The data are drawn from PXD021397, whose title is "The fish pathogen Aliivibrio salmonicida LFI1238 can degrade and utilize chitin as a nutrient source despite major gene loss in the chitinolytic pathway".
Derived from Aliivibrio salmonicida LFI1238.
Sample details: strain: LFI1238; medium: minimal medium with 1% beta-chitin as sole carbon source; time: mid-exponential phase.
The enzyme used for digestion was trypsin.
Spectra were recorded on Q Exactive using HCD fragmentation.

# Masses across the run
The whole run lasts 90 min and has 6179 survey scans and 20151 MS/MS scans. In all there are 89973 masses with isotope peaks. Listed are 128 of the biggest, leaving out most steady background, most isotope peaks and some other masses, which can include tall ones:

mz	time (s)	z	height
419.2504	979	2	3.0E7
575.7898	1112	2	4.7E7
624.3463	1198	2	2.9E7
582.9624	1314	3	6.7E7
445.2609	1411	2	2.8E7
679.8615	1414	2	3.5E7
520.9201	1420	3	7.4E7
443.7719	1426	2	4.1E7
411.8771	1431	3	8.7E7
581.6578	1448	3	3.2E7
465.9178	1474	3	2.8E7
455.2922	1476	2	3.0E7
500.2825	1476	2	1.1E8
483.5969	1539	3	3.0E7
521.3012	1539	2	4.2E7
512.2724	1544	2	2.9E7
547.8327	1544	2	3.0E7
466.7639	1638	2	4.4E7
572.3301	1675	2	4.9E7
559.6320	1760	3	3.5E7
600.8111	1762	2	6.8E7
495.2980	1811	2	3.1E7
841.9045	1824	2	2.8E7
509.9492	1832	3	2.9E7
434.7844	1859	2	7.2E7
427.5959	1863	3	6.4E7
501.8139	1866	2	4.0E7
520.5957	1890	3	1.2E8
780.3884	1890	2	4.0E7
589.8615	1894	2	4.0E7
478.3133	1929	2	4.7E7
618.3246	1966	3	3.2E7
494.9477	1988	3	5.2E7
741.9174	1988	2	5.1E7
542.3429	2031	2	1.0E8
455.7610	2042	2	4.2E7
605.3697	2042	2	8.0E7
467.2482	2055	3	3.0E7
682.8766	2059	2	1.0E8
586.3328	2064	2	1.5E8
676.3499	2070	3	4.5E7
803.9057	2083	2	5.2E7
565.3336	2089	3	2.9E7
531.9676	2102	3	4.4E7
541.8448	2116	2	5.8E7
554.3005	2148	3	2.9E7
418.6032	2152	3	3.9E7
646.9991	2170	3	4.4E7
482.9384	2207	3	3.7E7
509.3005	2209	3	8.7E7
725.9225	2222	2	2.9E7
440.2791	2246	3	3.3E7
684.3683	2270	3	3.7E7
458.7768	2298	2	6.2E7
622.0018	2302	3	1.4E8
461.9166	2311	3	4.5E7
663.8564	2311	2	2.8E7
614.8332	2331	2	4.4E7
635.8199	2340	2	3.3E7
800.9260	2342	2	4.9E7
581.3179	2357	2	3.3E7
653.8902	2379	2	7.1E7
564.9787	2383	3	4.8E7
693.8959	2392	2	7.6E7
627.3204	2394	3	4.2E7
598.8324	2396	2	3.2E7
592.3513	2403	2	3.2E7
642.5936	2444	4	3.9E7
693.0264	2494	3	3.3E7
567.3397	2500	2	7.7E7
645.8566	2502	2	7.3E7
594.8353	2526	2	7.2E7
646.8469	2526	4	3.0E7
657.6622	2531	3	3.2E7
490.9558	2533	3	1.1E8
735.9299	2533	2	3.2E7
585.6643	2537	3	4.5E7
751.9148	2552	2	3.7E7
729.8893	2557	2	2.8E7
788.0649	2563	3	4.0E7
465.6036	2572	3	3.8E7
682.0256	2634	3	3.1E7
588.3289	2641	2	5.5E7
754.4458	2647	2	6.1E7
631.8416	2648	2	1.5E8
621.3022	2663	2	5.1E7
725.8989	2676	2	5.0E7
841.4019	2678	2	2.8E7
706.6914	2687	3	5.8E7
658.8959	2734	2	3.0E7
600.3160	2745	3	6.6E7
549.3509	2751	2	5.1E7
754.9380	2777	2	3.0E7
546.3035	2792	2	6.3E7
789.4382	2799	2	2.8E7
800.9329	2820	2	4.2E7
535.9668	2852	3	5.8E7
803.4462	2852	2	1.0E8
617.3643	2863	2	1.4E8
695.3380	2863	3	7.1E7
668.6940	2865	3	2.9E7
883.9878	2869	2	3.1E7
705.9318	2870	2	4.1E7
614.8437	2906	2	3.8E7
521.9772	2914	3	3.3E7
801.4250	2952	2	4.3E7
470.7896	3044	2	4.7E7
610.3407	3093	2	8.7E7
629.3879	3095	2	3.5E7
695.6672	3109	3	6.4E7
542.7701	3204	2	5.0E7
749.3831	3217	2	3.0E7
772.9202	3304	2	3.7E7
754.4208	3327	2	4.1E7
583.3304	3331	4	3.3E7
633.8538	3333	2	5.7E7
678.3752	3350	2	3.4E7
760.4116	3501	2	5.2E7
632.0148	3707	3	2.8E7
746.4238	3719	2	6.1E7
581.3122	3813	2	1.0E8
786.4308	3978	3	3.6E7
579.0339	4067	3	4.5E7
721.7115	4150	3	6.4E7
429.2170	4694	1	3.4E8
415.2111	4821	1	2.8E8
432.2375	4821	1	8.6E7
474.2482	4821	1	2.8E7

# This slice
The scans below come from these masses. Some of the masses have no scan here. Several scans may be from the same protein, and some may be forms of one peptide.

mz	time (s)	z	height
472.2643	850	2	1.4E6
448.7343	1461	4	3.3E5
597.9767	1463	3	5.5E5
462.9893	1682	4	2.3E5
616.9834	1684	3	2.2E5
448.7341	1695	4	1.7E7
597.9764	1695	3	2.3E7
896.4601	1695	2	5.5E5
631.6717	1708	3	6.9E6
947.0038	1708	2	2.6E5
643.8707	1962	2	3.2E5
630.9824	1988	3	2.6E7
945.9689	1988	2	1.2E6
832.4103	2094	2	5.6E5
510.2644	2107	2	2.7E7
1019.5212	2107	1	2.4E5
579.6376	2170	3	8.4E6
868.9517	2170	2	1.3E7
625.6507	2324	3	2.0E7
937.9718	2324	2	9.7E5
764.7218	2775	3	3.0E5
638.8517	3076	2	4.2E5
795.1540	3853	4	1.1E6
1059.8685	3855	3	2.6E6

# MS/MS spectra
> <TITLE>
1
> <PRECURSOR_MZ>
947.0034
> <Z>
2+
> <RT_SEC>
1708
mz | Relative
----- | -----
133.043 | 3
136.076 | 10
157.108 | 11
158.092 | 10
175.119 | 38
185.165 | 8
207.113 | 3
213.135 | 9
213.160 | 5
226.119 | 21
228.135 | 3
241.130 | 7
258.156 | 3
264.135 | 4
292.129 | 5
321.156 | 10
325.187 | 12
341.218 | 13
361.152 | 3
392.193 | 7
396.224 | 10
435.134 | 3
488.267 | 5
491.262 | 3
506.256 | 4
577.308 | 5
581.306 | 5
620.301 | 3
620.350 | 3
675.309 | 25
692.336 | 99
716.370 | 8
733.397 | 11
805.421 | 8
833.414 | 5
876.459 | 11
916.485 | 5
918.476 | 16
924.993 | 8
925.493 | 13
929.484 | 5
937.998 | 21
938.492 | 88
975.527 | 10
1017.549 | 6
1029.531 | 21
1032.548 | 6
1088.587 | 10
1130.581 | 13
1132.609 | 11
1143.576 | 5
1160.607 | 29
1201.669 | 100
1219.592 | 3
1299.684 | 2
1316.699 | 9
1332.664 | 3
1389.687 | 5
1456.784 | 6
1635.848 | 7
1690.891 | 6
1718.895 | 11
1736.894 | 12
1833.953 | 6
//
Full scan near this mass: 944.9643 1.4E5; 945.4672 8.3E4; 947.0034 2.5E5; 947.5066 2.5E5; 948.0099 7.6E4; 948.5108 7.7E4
Assignment: RTYGVDLAVGQPQVAYR
Match probability: 0.99
Peak annotations:
m/z 1201.669: y11
m/z 692.336: b6
m/z 938.492: prec-NH3^2+
m/z 175.119: y1
m/z 1160.607: b11
m/z 675.309: b6-NH3
m/z 937.998: prec-H2O^2+
m/z 226.119: int(QP)
m/z 918.476: y8
m/z 341.218: int(LAVG)
m/z 325.187: int(PQV)
m/z 1736.894: y16
m/z 733.397: y6
m/z 1132.609: a11
m/z 1718.895: b16
m/z 876.459: b8
m/z 157.108: y1-H2O
m/z 975.527: b9
m/z 1088.587: y10
m/z 136.076: imm. Y
m/z 396.224: int(PQVA)
m/z 321.156: y2-NH3
m/z 158.092: y1-NH3
m/z 1316.699: y12
m/z 716.370: y6-NH3
m/z 805.421: b7
m/z 392.193: y3-NH3
m/z 1635.848: y15
m/z 241.130: b2-NH3
m/z 1032.548: b10
m/z 1017.549: y9
m/z 1690.891: a16
m/z 577.308: b5
m/z 1143.576: b11-NH3
m/z 488.267: b9^2+
m/z 258.156: b2
m/z 228.135: int(QV)
m/z 491.262: y4-NH3

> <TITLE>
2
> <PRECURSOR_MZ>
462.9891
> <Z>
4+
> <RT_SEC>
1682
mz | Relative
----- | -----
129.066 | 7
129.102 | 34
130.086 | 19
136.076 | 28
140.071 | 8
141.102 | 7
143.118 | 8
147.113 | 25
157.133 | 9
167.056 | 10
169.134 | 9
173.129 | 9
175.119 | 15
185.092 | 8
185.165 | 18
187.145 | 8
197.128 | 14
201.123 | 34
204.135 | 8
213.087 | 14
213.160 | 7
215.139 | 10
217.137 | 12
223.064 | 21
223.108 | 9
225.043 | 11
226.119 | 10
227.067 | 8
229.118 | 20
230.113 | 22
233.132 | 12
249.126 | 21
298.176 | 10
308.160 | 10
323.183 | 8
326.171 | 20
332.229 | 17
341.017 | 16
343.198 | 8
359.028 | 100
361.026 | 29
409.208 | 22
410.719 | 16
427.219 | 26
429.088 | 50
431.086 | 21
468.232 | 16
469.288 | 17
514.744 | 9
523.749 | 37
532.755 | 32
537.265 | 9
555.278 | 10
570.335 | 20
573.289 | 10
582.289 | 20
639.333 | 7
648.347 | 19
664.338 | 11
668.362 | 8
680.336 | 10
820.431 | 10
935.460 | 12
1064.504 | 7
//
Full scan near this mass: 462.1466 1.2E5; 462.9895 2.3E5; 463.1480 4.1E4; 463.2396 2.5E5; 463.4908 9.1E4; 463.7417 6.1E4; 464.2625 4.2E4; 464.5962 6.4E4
Assignment: ETITQLVEDSYTHK(cam)K
Match probability: 0.70
Peak annotations:
m/z 523.749: y8-H2O^2+
m/z 129.102: y1-H2O
m/z 532.755: y8^2+
m/z 136.076: imm. Y
m/z 427.219: b4-H2O
m/z 147.113: y1
m/z 582.289: y9^2+
m/z 570.335: y4
m/z 326.171: b3-H2O
m/z 130.086: y1-NH3
m/z 469.288: y3
m/z 332.229: y2
m/z 410.719: y6^2+
m/z 468.232: y7^2+
m/z 213.087: b2-H2O
m/z 935.460: y7
m/z 555.278: b5-H2O
m/z 820.431: y6
m/z 573.289: b5
m/z 668.362: b6-H2O
m/z 343.198: int(ITQ)
m/z 1064.504: y8

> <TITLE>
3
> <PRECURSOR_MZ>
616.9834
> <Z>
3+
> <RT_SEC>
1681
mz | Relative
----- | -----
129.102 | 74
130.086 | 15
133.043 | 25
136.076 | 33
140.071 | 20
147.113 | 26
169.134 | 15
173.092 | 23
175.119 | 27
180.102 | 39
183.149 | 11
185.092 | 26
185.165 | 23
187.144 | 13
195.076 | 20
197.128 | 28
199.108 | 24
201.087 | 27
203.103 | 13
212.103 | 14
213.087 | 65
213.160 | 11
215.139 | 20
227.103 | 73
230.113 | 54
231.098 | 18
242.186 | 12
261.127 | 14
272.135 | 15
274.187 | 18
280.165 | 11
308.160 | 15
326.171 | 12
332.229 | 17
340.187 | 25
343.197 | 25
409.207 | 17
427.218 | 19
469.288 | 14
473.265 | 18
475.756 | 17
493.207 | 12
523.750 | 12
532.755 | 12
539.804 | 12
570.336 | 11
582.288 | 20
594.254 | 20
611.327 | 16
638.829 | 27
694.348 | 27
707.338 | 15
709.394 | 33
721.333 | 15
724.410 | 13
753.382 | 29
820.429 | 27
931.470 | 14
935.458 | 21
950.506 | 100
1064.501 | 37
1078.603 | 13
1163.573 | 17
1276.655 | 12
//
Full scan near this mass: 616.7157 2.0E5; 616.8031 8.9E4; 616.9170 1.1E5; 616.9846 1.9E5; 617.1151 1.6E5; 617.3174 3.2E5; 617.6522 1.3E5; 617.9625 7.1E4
Assignment: ETITQLVEDSYTHK(cam)K
Match probability: 0.85
Peak annotations:
m/z 129.102: y1-H2O
m/z 213.087: b2-H2O
m/z 1064.501: y8
m/z 136.076: imm. Y
m/z 753.382: y12^2+
m/z 638.829: y10^2+
m/z 820.429: y6
m/z 694.348: y11-NH3^2+
m/z 147.113: y1
m/z 343.197: int(ITQ)
m/z 935.458: y7
m/z 582.288: y9^2+
m/z 427.218: b4-H2O
m/z 231.098: b2
m/z 332.229: y2
m/z 1163.573: y9
m/z 130.086: y1-NH3
m/z 469.288: y3
m/z 203.103: a2
m/z 532.755: y8^2+
m/z 326.171: b3-H2O
m/z 1276.655: y10
m/z 523.750: y8-H2O^2+
m/z 570.336: y4

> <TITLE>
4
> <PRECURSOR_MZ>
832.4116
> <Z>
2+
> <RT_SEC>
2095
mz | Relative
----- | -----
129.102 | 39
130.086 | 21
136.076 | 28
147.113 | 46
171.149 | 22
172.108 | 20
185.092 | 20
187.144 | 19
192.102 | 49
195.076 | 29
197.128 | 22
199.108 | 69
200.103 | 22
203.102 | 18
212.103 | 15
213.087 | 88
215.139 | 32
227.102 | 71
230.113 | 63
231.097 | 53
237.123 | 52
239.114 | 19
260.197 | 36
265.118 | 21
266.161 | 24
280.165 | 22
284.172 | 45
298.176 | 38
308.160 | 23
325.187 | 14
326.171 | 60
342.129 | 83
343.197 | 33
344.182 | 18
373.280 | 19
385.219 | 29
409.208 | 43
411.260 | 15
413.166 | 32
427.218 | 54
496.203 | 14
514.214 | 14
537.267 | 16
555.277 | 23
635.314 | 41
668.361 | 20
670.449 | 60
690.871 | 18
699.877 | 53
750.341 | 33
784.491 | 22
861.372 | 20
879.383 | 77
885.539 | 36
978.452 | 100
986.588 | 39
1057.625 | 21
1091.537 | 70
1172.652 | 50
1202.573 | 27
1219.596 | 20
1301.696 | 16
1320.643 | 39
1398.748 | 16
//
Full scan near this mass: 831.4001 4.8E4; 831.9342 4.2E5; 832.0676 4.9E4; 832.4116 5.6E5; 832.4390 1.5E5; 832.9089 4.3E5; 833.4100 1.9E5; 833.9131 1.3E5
Against scan 3, this peptide measures about 185.12 Da lighter. The peaks in common include scan 3's b2 and y1. Shifted by that mass: scan 3's y3 to 284.172 (y2 here), y4 to 385.219 (y3 here), y6 to 635.314 (y5 here), y7 to 750.341 (y6 here), y8 to 879.383 (y7 here).
Assignment: ETITQLVEDSYTHK
Match probability: 0.99
Peak annotations:
m/z 978.452: y8
m/z 213.087: b2-H2O
m/z 879.383: y7
m/z 1091.537: y9
m/z 230.113: int(TQ)
m/z 326.171: b3-H2O
m/z 427.218: b4-H2O
m/z 231.097: b2
m/z 147.113: y1
m/z 284.172: y2
m/z 635.314: y5
m/z 129.102: y1-H2O
m/z 1320.643: y11
m/z 750.341: y6
m/z 343.197: int(ITQ)
m/z 215.139: int(TI)
m/z 385.219: y3
m/z 136.076: imm. Y
m/z 1202.573: y10-NH3
m/z 266.161: y2-H2O
m/z 555.277: b5-H2O
m/z 197.128: int(TI-H2O)
m/z 130.086: y1-NH3
m/z 861.372: y7-H2O
m/z 668.361: b6-H2O
m/z 1219.596: y10
m/z 187.144: int(TI-CO)
m/z 239.114: int(TH)
m/z 203.102: a2
m/z 344.182: b3
m/z 537.267: y9-H2O^2+
m/z 212.103: int(TQ-H2O)
m/z 325.187: int(ITQ-H2O)
Probable second peptide in the scan: YTPEDATTNPSLILK (2+), giving y2 260.197, b2 265.118, y3 373.280, y6 670.449, y7 784.491, y8 885.539, y9 986.588, y10 1057.625, y11 1172.652, y12 1301.696, y13 1398.748

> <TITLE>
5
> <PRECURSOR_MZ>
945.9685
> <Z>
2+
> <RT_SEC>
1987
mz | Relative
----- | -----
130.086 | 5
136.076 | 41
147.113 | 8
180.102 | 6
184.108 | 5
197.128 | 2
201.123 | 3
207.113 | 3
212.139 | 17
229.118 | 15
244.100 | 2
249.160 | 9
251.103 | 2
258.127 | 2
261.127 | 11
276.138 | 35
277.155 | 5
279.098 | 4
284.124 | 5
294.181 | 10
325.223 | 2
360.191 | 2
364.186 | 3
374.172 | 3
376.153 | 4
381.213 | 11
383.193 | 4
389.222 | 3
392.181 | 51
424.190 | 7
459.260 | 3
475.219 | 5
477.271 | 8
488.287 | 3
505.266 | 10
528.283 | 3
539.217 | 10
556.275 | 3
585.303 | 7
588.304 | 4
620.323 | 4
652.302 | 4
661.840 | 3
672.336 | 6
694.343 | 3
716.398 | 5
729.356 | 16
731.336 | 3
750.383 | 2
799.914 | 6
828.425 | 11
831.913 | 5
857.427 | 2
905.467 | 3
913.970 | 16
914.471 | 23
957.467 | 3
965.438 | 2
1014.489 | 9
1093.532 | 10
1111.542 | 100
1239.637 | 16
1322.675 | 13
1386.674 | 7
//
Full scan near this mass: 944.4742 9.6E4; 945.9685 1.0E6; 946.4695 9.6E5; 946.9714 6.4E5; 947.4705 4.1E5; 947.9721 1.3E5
Assignment: IDYIM(ox)KPGEVGSGFSFK
Match probability: 0.99
Peak annotations:
m/z 1111.542: y11
m/z 392.181: b3
m/z 136.076: imm. Y
m/z 276.138: int(M(ox)K)
m/z 914.471: prec-CH4SO^2+ isotope
m/z 729.356: y7
m/z 1239.637: y12
m/z 913.970: prec-CH4SO^2+
m/z 229.118: b2
m/z 1322.675: y13-CH4SO
m/z 381.213: y3
m/z 828.425: y8
m/z 261.127: int(IM(ox))
m/z 294.181: y2
m/z 505.266: b4
m/z 539.217: int(DYIM(ox))
m/z 1093.532: y11-H2O
m/z 1014.489: y10
m/z 477.271: a4
m/z 147.113: y1
m/z 1386.674: y13
m/z 585.303: y5
m/z 424.190: int(YIM(ox))
m/z 672.336: y6
m/z 799.914: y15-CH4SO^2+
m/z 831.913: y15^2+
m/z 277.155: y2-NH3
m/z 284.124: int(PGE)
m/z 130.086: y1-NH3
m/z 716.398: b6-CH4SO
m/z 279.098: int(DY)
m/z 588.304: b5-CH4SO
m/z 620.323: y12^2+
m/z 383.193: int(PGEV)
m/z 652.302: b5
m/z 389.222: int(IM(ox)K)
m/z 374.172: b3-H2O
m/z 556.275: y11^2+
m/z 957.467: y9
m/z 528.283: y4
m/z 201.123: a2
m/z 364.186: a3
m/z 251.103: int(DY-CO)
m/z 750.383: y14^2+

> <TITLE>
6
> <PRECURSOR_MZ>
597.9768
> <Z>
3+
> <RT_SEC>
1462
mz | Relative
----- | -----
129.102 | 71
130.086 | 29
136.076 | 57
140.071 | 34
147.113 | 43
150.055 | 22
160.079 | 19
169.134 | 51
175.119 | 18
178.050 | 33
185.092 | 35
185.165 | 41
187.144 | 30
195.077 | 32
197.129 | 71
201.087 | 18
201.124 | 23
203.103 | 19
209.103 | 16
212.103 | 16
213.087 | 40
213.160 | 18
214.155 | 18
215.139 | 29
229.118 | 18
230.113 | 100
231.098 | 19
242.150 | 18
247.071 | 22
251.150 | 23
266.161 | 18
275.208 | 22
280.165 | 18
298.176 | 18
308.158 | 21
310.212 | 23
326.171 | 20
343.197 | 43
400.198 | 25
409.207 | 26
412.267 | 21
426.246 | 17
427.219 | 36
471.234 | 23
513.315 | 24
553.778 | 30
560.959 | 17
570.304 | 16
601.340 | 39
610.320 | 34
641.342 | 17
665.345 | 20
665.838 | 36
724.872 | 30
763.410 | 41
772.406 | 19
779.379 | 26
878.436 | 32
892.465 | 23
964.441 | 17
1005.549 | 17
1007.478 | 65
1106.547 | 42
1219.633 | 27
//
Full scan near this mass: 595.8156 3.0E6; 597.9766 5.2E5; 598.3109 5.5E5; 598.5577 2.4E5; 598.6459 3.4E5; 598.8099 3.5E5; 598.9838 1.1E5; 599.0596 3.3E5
Compared with scan 3, the neutral mass is about 57.02 Da lighter. Shared peaks include scan 3's b2 and y1. Shifted by that mass: scan 3's y2 to 275.208, y3 to 412.267, y4 to 513.315, y6 to 763.410, y7 to 878.436.
Assignment: ETITQLVEDSYTHKK
Match probability: 0.99
Peak annotations:
m/z 129.102: y1-H2O
m/z 1007.478: y8
m/z 136.076: imm. Y
m/z 343.197: int(ITQ)
m/z 147.113: y1
m/z 1106.547: y9
m/z 763.410: y6
m/z 213.087: b2-H2O
m/z 665.838: y11-NH3^2+
m/z 427.219: b4-H2O
m/z 610.320: y10^2+
m/z 878.436: y7
m/z 724.872: y12^2+
m/z 553.778: y9^2+
m/z 130.086: y1-NH3
m/z 1219.633: y10
m/z 513.315: y4
m/z 275.208: y2
m/z 412.267: y3
m/z 326.171: b3-H2O
m/z 665.345: y11-H2O^2+
m/z 203.103: a2
m/z 772.406: y13-H2O^2+
m/z 231.098: b2

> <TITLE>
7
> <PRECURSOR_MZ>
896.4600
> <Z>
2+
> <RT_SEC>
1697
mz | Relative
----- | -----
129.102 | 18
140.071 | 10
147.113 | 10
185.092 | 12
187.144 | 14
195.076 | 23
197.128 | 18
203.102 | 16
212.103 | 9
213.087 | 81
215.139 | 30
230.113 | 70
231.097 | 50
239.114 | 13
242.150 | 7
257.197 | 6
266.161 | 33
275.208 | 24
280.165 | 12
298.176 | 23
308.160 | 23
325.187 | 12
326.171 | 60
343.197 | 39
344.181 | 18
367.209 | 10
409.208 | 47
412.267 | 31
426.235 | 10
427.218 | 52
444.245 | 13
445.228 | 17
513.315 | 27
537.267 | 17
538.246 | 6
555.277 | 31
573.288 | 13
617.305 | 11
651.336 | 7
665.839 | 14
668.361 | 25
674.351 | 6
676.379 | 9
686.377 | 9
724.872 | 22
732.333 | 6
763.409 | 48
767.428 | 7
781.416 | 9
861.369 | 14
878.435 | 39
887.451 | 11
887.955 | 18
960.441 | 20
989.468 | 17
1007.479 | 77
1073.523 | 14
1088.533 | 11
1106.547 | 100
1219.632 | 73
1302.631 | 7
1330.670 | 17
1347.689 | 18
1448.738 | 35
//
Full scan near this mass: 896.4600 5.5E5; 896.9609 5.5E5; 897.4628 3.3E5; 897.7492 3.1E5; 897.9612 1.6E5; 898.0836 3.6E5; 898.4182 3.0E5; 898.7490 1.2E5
The same neutral mass as scan 6, at another charge, but 4 min later. Recurring here: scan 6's y3, y4, y6, y7, y8, y9, y10 and y12^2+.
Assignment: ETITQLVEDSYTHKK
Match probability: 0.99
Peak annotations:
m/z 1106.547: y9
m/z 213.087: b2-H2O
m/z 1007.479: y8
m/z 1219.632: y10
m/z 230.113: int(TQ)
m/z 326.171: b3-H2O
m/z 427.218: b4-H2O
m/z 231.097: b2
m/z 763.409: y6
m/z 878.435: y7
m/z 343.197: int(ITQ)
m/z 1448.738: y12
m/z 266.161: int(HK)
m/z 412.267: y3
m/z 555.277: b5-H2O
m/z 215.139: int(TI)
m/z 513.315: y4
m/z 668.361: b6-H2O
m/z 275.208: y2
m/z 724.872: y12^2+
m/z 344.181: b3
m/z 1347.689: y11
m/z 887.955: prec-H2O^2+ isotope
m/z 129.102: y1-H2O
m/z 197.128: int(TI-H2O)
m/z 1330.670: y11-NH3
m/z 989.468: y8-H2O
m/z 445.228: b4
m/z 203.102: a2
m/z 187.144: int(TI-CO)
m/z 665.839: y11-NH3^2+
m/z 239.114: int(TH)
m/z 573.288: b5
m/z 444.245: int(TITQ)
m/z 325.187: int(ITQ-H2O)
m/z 887.451: prec-H2O^2+
m/z 1088.533: y9-H2O
m/z 367.209: int(THK)
m/z 147.113: y1
m/z 212.103: int(TQ-H2O)
m/z 781.416: y13^2+
m/z 686.377: b6
m/z 676.379: y5
m/z 242.150: int(QL)
m/z 767.428: b7-H2O
m/z 674.351: y11^2+
m/z 257.197: y2-H2O

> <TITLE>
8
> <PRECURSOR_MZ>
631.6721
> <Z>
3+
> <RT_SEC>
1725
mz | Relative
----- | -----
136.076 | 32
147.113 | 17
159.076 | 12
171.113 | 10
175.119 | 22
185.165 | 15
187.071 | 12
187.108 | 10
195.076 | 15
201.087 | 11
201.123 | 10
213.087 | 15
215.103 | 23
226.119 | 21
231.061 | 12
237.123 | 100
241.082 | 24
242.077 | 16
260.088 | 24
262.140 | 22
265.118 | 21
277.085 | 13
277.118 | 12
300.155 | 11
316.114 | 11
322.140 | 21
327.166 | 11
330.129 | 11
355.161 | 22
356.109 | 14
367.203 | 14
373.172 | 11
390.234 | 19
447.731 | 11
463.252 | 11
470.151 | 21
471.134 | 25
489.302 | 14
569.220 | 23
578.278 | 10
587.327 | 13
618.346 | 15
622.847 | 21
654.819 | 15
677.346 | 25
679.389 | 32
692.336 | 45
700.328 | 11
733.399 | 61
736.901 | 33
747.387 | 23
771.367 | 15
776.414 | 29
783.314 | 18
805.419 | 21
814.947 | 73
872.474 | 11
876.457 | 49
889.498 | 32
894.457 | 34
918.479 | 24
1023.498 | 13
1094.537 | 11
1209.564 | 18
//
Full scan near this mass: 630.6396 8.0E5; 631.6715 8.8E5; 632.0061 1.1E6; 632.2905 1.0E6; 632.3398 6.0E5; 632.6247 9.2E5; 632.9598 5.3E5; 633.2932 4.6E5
The same neutral mass as scan 1, in a different charge state and at about the same time. Shared peaks include scan 1's b6, b7, b8, y1, y6 and y8.
Assignment: RTYGVDLAVGQPQVAYR
Match probability: 0.90
Peak annotations:
m/z 733.399: y6
m/z 876.457: b8
m/z 692.336: b6
m/z 736.901: y14^2+
m/z 136.076: imm. Y
m/z 918.479: y8
m/z 175.119: y1
m/z 322.140: int(TYG)
m/z 805.419: b7
m/z 367.203: y6^2+
m/z 300.155: int(DLA)
Probable second peptide in the scan: QEDDVVDAEFEEVKDK (3+), giving y1 147.113, y2 262.140, y3 390.234, y4 489.302, y5 618.346, y6 747.387, y7 894.457, y8 1023.498, y9 1094.537, y10 1209.564

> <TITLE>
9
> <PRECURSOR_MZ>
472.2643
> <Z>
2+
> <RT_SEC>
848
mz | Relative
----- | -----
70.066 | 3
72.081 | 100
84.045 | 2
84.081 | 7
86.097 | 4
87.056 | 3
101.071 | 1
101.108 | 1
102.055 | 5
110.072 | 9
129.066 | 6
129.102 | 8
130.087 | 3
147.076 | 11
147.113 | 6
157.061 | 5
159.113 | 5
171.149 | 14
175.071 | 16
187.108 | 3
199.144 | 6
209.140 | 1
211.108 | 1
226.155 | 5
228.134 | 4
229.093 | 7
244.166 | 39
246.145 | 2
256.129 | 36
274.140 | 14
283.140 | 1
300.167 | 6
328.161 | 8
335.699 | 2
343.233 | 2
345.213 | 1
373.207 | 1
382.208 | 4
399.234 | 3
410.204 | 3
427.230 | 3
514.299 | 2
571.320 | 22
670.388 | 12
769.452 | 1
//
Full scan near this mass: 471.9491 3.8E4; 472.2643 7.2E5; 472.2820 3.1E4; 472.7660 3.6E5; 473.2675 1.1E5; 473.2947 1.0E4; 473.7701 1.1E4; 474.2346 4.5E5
Assignment: SSVVGGNVPK
Match probability: 0.99
Peak annotations:
m/z 72.081: imm. V
m/z 244.166: y2
m/z 256.129: b3-H2O
m/z 571.320: y6
m/z 175.071: b2
m/z 274.140: b3
m/z 171.149: int(VV-CO)
m/z 670.388: y7
m/z 147.076: a2
m/z 328.161: int(VGGN)
m/z 129.102: y1-H2O
m/z 229.093: int(GGN)
m/z 84.081: imm. K-NH3
m/z 147.113: y1
m/z 199.144: int(VV)
m/z 226.155: y2-H2O
m/z 159.113: int(SV-CO)
m/z 157.061: b2-H2O
m/z 70.066: imm. P
m/z 130.087: y1-NH3
m/z 87.056: imm. N
m/z 187.108: int(SV)
m/z 514.299: y5
m/z 246.145: a3
m/z 335.699: y7^2+
m/z 343.233: y3
m/z 769.452: y8
m/z 345.213: a4
m/z 101.108: imm. K
m/z 373.207: b4

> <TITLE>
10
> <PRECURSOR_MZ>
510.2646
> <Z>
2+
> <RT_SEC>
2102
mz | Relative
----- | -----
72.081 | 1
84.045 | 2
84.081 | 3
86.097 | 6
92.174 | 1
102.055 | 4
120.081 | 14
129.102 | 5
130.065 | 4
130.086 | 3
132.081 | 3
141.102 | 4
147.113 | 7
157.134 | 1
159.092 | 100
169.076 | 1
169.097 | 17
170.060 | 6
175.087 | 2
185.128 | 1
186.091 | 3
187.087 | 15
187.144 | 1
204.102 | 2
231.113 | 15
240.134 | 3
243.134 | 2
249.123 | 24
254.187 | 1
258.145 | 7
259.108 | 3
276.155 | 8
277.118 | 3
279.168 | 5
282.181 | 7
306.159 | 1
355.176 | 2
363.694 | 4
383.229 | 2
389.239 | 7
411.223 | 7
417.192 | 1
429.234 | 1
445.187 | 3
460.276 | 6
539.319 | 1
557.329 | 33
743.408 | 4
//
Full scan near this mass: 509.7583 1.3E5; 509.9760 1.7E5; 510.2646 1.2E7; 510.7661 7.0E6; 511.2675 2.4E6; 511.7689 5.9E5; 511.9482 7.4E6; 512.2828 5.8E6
Assignment: EFWPAIEK
Match probability: 0.99
Peak annotations:
m/z 159.092: imm. W
m/z 557.329: y5
m/z 249.123: a2
m/z 169.097: int(PA)
m/z 120.081: imm. F
m/z 276.155: y2
m/z 282.181: int(PAI)
m/z 258.145: y2-H2O
m/z 389.239: y3
m/z 411.223: int(PAIE)
m/z 147.113: y1
m/z 86.097: imm. L/I
m/z 460.276: y4
m/z 279.168: y5^2+
m/z 129.102: y1-H2O
m/z 743.408: y6
m/z 102.055: a1
m/z 363.694: y6-NH3^2+
m/z 141.102: int(PA-CO)
m/z 130.086: y1-NH3
m/z 259.108: b2-H2O
m/z 277.118: b2
m/z 445.187: b3-H2O
m/z 84.081: imm. K-NH3
m/z 84.045: imm. E-H2O
m/z 243.134: int(IE)
m/z 355.176: int(WPA)
m/z 185.128: int(AI)
m/z 157.134: int(AI-CO)
m/z 539.319: y5-H2O

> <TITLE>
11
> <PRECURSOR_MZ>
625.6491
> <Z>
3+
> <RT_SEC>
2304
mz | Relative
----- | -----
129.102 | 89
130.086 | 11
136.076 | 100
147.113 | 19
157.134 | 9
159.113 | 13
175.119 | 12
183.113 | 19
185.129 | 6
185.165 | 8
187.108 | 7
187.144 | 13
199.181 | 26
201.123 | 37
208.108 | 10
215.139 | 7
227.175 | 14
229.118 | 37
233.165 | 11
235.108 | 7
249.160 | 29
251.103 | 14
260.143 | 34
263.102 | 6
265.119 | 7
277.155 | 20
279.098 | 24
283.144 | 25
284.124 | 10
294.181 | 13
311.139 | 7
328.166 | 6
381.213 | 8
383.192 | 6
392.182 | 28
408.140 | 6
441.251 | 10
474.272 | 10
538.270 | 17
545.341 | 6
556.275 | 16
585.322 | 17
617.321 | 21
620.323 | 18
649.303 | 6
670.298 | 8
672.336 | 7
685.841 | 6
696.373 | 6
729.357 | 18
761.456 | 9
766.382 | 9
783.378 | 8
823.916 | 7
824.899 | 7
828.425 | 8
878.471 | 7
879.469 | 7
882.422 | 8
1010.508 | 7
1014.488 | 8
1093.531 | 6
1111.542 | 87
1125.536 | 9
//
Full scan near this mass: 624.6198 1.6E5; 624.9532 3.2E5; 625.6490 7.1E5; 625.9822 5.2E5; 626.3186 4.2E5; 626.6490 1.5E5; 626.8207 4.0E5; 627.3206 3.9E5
Compared with scan 5, the neutral mass is about 16.00 Da lighter. Shared peaks include scan 5's y3, y6, y7, y8, y10, y11, y11^2+ and y12^2+. Shifted by that mass, divided by the ion's charge: scan 5's y15^2+ to 823.916.
Assignment: IDYIMKPGEVGSGFSFK
Match probability: 0.99
Peak annotations:
m/z 136.076: imm. Y
m/z 129.102: y1-H2O
m/z 1111.542: y11
m/z 229.118: b2
m/z 201.123: a2
m/z 260.143: int(MK)
m/z 392.182: b3
m/z 279.098: int(DY)
m/z 277.155: y2-NH3
m/z 147.113: y1
m/z 729.357: y7
m/z 620.323: y12^2+
m/z 556.275: y11^2+
m/z 251.103: int(DY-CO)
m/z 294.181: y2
m/z 130.086: y1-NH3
m/z 284.124: int(PGE)
m/z 1014.488: y10
m/z 828.425: y8
m/z 381.213: y3
m/z 235.108: int(FS)
m/z 672.336: y6
m/z 823.916: y15^2+
m/z 1093.531: y11-H2O
m/z 383.192: int(PGEV)
m/z 685.841: y13^2+

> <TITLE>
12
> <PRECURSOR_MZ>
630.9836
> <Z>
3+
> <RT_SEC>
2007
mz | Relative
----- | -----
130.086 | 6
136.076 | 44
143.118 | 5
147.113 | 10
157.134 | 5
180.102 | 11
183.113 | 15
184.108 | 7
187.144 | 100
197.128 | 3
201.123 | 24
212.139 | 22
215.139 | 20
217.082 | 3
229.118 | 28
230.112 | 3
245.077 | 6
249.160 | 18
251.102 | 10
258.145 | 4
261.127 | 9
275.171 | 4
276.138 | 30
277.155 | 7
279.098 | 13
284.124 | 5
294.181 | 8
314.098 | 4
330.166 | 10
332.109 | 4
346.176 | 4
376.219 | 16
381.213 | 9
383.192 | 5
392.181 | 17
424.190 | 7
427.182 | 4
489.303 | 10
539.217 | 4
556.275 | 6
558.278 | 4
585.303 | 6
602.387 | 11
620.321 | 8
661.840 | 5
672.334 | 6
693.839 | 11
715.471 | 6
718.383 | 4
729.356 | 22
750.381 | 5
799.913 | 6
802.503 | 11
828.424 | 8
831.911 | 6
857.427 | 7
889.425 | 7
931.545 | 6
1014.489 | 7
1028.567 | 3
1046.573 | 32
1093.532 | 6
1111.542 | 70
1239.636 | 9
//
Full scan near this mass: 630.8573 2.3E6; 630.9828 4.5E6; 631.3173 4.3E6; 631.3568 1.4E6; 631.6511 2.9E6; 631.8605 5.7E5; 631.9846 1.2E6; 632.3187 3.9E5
The same neutral mass as scan 5, at another charge and at about the same time. Shared peaks include that scan's y8, y10, y11, y11^2+, y12, y12^2+, y14^2+ and y15^2+.
Assignment: IDYIM(ox)KPGEVGSGFSFK
Match probability: 0.99
Peak annotations:
m/z 1111.542: y11
m/z 136.076: imm. Y
m/z 276.138: int(M(ox)K)
m/z 229.118: b2
m/z 201.123: a2
m/z 729.356: y7
m/z 392.181: b3
m/z 279.098: int(DY)
m/z 693.839: y13^2+
m/z 251.102: int(DY-CO)
m/z 147.113: y1
m/z 1239.636: y12
m/z 261.127: int(IM(ox))
m/z 381.213: y3
m/z 828.424: y8
m/z 294.181: y2
m/z 620.321: y12^2+
m/z 277.155: y2-NH3
m/z 889.425: y16^2+
m/z 857.427: y16-CH4SO^2+
m/z 424.190: int(YIM(ox))
m/z 1014.489: y10
m/z 1093.532: y11-H2O
m/z 130.086: y1-NH3
m/z 672.334: y6
m/z 831.911: y15^2+
m/z 799.913: y15-CH4SO^2+
m/z 585.303: y5
m/z 556.275: y11^2+
m/z 750.381: y14^2+
m/z 284.124: int(PGE)
m/z 383.192: int(PGEV)
m/z 661.840: y13-CH4SO^2+
m/z 718.383: y14-CH4SO^2+
m/z 539.217: int(DYIM(ox))

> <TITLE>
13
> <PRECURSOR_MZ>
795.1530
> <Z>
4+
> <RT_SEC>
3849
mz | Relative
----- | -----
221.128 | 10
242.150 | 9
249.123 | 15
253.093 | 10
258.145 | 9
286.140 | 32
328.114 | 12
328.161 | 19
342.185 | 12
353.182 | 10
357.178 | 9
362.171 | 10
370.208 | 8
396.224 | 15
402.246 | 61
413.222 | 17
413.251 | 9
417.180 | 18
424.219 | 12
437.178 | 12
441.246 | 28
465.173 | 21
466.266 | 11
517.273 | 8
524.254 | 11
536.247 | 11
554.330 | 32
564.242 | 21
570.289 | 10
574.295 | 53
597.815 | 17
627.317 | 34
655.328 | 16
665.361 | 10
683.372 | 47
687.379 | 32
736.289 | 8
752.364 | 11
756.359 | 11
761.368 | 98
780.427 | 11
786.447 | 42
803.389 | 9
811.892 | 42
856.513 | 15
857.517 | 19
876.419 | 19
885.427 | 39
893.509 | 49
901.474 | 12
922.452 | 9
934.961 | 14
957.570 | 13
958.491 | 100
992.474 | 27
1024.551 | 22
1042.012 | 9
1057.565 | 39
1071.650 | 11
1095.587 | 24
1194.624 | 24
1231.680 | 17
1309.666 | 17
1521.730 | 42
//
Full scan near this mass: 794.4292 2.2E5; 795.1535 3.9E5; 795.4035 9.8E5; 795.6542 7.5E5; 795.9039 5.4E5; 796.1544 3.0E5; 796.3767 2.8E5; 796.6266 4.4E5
Assignment: AGAQLLEPIMAVDVFTPDDHVGDVIGDLNR
Match probability: 0.99
Peak annotations:
m/z 958.491: y9
m/z 761.368: y14^2+
m/z 402.246: y3
m/z 574.295: y5
m/z 893.509: b9
m/z 683.372: b7
m/z 811.892: y15^2+
m/z 1521.730: y14
m/z 786.447: y7
m/z 1057.565: y10
m/z 885.427: y16^2+
m/z 627.317: int(PIMAVD)
m/z 687.379: y6
m/z 286.140: int(AVD)
m/z 554.330: b6
m/z 441.246: b5
m/z 992.474: y18^2+
m/z 1194.624: y11
m/z 1095.587: b11
m/z 1024.551: b10
m/z 564.242: int(PDDHV)
m/z 465.173: int(PDDH)
m/z 876.419: y16-H2O^2+
m/z 328.161: b4
m/z 417.180: int(MAVD)
m/z 413.222: int(PIMA)
m/z 597.815: y11^2+
m/z 655.328: y12^2+
m/z 249.123: int(FT)
m/z 934.961: y17^2+
m/z 901.474: y8
m/z 342.185: int(PIM)
m/z 424.219: b5-NH3
m/z 328.114: int(PDD)
m/z 752.364: y14-H2O^2+
m/z 780.427: b8
m/z 221.128: int(FT-CO)
m/z 253.093: int(DH)
m/z 665.361: b7-H2O
m/z 362.171: int(DVF)
m/z 242.150: int(QL)
m/z 1042.012: y19^2+
m/z 413.251: a5
m/z 517.273: y4
m/z 370.208: int(GAQL)

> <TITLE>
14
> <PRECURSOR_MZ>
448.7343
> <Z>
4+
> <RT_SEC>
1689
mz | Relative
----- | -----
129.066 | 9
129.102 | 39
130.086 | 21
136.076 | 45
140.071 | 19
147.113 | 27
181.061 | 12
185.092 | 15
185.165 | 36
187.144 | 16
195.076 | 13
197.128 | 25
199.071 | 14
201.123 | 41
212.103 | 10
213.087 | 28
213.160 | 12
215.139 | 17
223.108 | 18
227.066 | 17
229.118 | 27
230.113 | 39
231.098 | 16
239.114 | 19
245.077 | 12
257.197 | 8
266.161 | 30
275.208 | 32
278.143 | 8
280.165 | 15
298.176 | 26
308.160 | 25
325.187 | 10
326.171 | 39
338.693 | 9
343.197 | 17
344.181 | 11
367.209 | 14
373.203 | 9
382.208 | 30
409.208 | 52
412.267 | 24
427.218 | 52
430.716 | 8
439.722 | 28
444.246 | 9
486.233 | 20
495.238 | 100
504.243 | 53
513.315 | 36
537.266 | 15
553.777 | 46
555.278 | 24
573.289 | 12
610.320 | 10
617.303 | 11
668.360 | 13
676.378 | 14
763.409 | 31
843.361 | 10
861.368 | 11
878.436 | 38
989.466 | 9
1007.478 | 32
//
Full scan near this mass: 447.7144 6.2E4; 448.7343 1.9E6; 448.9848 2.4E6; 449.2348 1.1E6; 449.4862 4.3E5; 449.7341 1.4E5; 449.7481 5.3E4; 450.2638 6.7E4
Same neutral mass as scan 6, at another charge, but 4 min later. Recurring here: that scan's y2, y3, y4, y6, y7, y8, y9^2+ and y10^2+.
Assignment: ETITQLVEDSYTHKK
Match probability: 0.99
Peak annotations:
m/z 495.238: y8-H2O^2+
m/z 504.243: y8^2+
m/z 427.218: b4-H2O
m/z 553.777: y9^2+
m/z 136.076: imm. Y
m/z 201.123: int(VE-CO)
m/z 230.113: int(TQ)
m/z 129.102: y1-H2O
m/z 326.171: b3-H2O
m/z 878.436: y7
m/z 513.315: y4
m/z 185.165: int(LV-CO)
m/z 1007.478: y8
m/z 275.208: y2
m/z 763.409: y6
m/z 382.208: y6^2+
m/z 266.161: int(HK)
m/z 213.087: b2-H2O
m/z 439.722: y7^2+
m/z 147.113: y1
m/z 229.118: int(VE)
m/z 197.128: int(TI-H2O)
m/z 555.278: b5-H2O
m/z 412.267: y3
m/z 130.086: y1-NH3
m/z 239.114: int(TH)
m/z 215.139: int(TI)
m/z 227.066: int(ED-H2O)
m/z 343.197: int(ITQ)
m/z 187.144: int(TI-CO)
m/z 231.098: b2
m/z 367.209: int(THK)
m/z 676.378: y5
m/z 668.360: b6-H2O
m/z 245.077: int(ED)
m/z 573.289: b5
m/z 213.160: int(LV)
m/z 344.181: b3
m/z 212.103: int(TQ-H2O)
m/z 610.320: y10^2+
m/z 325.187: int(ITQ-H2O)
m/z 444.246: int(TITQ)
m/z 373.203: y6-H2O^2+
m/z 989.466: y8-H2O
m/z 338.693: y5^2+
m/z 257.197: y2-H2O
m/z 430.716: y7-H2O^2+

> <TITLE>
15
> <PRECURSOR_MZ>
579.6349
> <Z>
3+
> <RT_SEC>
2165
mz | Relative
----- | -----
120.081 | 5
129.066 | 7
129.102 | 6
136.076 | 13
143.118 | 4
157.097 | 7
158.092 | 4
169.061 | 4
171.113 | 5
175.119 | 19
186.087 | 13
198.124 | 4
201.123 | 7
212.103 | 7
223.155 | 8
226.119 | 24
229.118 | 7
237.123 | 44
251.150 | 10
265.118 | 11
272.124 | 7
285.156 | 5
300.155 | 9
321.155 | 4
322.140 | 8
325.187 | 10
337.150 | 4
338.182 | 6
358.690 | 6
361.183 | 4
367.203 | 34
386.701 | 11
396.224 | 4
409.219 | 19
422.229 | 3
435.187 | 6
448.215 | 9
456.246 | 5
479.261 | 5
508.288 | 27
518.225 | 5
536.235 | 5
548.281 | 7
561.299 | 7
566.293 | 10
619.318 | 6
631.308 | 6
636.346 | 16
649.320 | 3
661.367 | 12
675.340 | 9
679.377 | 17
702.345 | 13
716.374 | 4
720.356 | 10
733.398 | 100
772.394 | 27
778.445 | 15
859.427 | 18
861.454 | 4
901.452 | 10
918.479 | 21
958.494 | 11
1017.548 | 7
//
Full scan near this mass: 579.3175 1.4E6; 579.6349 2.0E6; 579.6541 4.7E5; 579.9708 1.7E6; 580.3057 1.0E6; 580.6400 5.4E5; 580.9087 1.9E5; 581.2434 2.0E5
Against scan 1, the neutral mass is about 156.11 Da lighter. The peaks in common include scan 1's y1, y6, y8 and y9. Shifted by that mass: that scan's b6 to 536.235 (b5 here), b7 to 649.320 (b6 here), b8 to 720.356 (b7 here).
Assignment: TYGVDLAVGQPQVAYR
Match probability: 0.90
Peak annotations:
m/z 733.398: y6
m/z 237.123: a2
m/z 367.203: y6^2+
m/z 508.288: y4
m/z 226.119: int(QP)
m/z 918.479: y8
m/z 175.119: y1
m/z 409.219: y3
m/z 636.346: y5
m/z 186.087: int(GQ)
m/z 702.345: b7-H2O
m/z 136.076: imm. Y
m/z 265.118: b2
m/z 901.452: y8-NH3
m/z 325.187: int(PQV)
m/z 720.356: b7
m/z 300.155: int(DLA)
m/z 322.140: b3
m/z 272.124: int(GVD)
m/z 157.097: int(GV)
m/z 1017.548: y9
m/z 201.123: int(DL-CO)
m/z 229.118: int(DL)
m/z 358.690: y6-NH3^2+
m/z 338.182: y2
m/z 619.318: y5-NH3
m/z 129.102: int(GV-CO)
m/z 435.187: int(YGVD)
m/z 631.308: b6-H2O
m/z 518.225: b5-H2O
m/z 285.156: int(VGQ)
m/z 536.235: b5
m/z 171.113: int(AV)
m/z 396.224: int(PQVA)
m/z 861.454: y7
m/z 143.118: int(AV-CO)
m/z 198.124: int(QP-CO)
m/z 158.092: y1-NH3
m/z 321.155: y2-NH3
m/z 716.374: y6-NH3
m/z 649.320: b6
Probable second peptide in the scan: HILDSIVVSPNLSGER (3+), giving b2 251.150, y3 361.183, y4 448.215, b4 479.261, y5 561.299, b5 566.293, y6 675.340, b6 679.377, y7 772.394, b7 778.445, y8 859.427, y9 958.494

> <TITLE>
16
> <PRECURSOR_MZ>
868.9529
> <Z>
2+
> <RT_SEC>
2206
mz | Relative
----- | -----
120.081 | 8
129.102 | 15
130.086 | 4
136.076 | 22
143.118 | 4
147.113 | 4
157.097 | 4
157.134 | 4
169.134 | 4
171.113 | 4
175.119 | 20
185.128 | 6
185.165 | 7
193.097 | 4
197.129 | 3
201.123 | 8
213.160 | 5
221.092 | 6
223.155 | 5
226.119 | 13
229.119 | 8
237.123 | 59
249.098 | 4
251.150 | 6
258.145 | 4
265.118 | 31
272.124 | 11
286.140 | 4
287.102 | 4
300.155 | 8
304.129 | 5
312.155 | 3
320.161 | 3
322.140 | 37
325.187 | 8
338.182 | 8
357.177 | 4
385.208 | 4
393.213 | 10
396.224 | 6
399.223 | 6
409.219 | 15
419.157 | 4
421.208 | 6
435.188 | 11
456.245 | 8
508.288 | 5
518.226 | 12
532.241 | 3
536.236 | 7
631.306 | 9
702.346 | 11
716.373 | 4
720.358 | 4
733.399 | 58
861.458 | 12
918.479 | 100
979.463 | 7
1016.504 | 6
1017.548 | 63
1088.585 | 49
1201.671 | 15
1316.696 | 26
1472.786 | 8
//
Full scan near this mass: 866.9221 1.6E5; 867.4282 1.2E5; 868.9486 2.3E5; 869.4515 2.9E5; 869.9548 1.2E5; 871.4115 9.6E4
The same neutral mass as scan 15, at another charge. The peaks in common include that scan's y1, y2, y3, y4, y6, y7, y8 and y9.
Assignment: TYGVDLAVGQPQVAYR
Match probability: 0.99
Peak annotations:
m/z 918.479: y8
m/z 1017.548: y9
m/z 237.123: a2
m/z 733.399: y6
m/z 1088.585: y10
m/z 322.140: b3
m/z 265.118: b2
m/z 1316.696: y12
m/z 136.076: imm. Y
m/z 175.119: y1
m/z 129.102: int(GV-CO)
m/z 1201.671: y11
m/z 409.219: y3
m/z 226.119: int(QP)
m/z 518.226: b5-H2O
m/z 861.458: y7
m/z 272.124: int(GVD)
m/z 702.346: b7-H2O
m/z 435.188: int(YGVD)
m/z 393.213: a4
m/z 631.306: b6-H2O
m/z 338.182: y2
m/z 201.123: int(DL-CO)
m/z 300.155: int(DLA)
m/z 229.119: int(DL)
m/z 325.187: int(PQV)
m/z 1472.786: y14
m/z 536.236: b5
m/z 396.224: int(PQVA)
m/z 185.128: int(LA)
m/z 221.092: int(YG)
m/z 399.223: int(VDLA)
m/z 421.208: b4
m/z 304.129: b3-H2O
m/z 508.288: y4
m/z 157.097: int(GV)
m/z 716.373: y6-NH3
m/z 157.134: int(LA-CO)
m/z 193.097: int(YG-CO)
m/z 143.118: int(AV-CO)
m/z 720.358: b7
m/z 171.113: int(AV)
m/z 385.208: int(GVDL)
m/z 320.161: int(YGV)

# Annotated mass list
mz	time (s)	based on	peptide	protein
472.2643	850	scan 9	SSVVGGNVPK	fusA
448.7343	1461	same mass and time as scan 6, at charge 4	ETITQLVEDSYTHKK	fusA
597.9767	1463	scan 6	ETITQLVEDSYTHKK	fusA
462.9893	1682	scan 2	ETITQLVEDSYTHK(cam)K (uncertain)	fusA, if the peptide is right
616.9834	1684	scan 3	ETITQLVEDSYTHK(cam)K	fusA
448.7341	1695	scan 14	ETITQLVEDSYTHKK	fusA
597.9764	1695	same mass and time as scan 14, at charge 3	ETITQLVEDSYTHKK	fusA
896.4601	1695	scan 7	ETITQLVEDSYTHKK	fusA
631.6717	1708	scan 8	RTYGVDLAVGQPQVAYR	fusA
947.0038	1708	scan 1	RTYGVDLAVGQPQVAYR	fusA
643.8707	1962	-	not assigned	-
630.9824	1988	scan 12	IDYIM(ox)KPGEVGSGFSFK	fusA
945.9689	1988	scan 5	IDYIM(ox)KPGEVGSGFSFK	fusA
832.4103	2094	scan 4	ETITQLVEDSYTHK	fusA
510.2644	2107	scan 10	EFWPAIEK	fusA
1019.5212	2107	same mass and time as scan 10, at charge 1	EFWPAIEK	fusA
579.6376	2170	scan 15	TYGVDLAVGQPQVAYR	fusA
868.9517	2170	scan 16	TYGVDLAVGQPQVAYR	fusA
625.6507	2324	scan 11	IDYIMKPGEVGSGFSFK	fusA
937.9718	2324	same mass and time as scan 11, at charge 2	IDYIMKPGEVGSGFSFK	fusA
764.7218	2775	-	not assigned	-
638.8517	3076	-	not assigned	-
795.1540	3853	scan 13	AGAQLLEPIMAVDVFTPDDHVGDVIGDLNR	fusA
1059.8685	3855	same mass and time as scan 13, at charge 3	AGAQLLEPIMAVDVFTPDDHVGDVIGDLNR	fusA

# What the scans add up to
- Scans 1, 3, 4, 5, 6, 7, 8, 9, 10, 11, 12, 13, 14, 15 and 16: 8 peptides of Elongation factor G (fusA, B6ENH1). These scans cover residues 464-495, 506-540 and 593-622 of its 694 residues. Scan 2 may belong here too.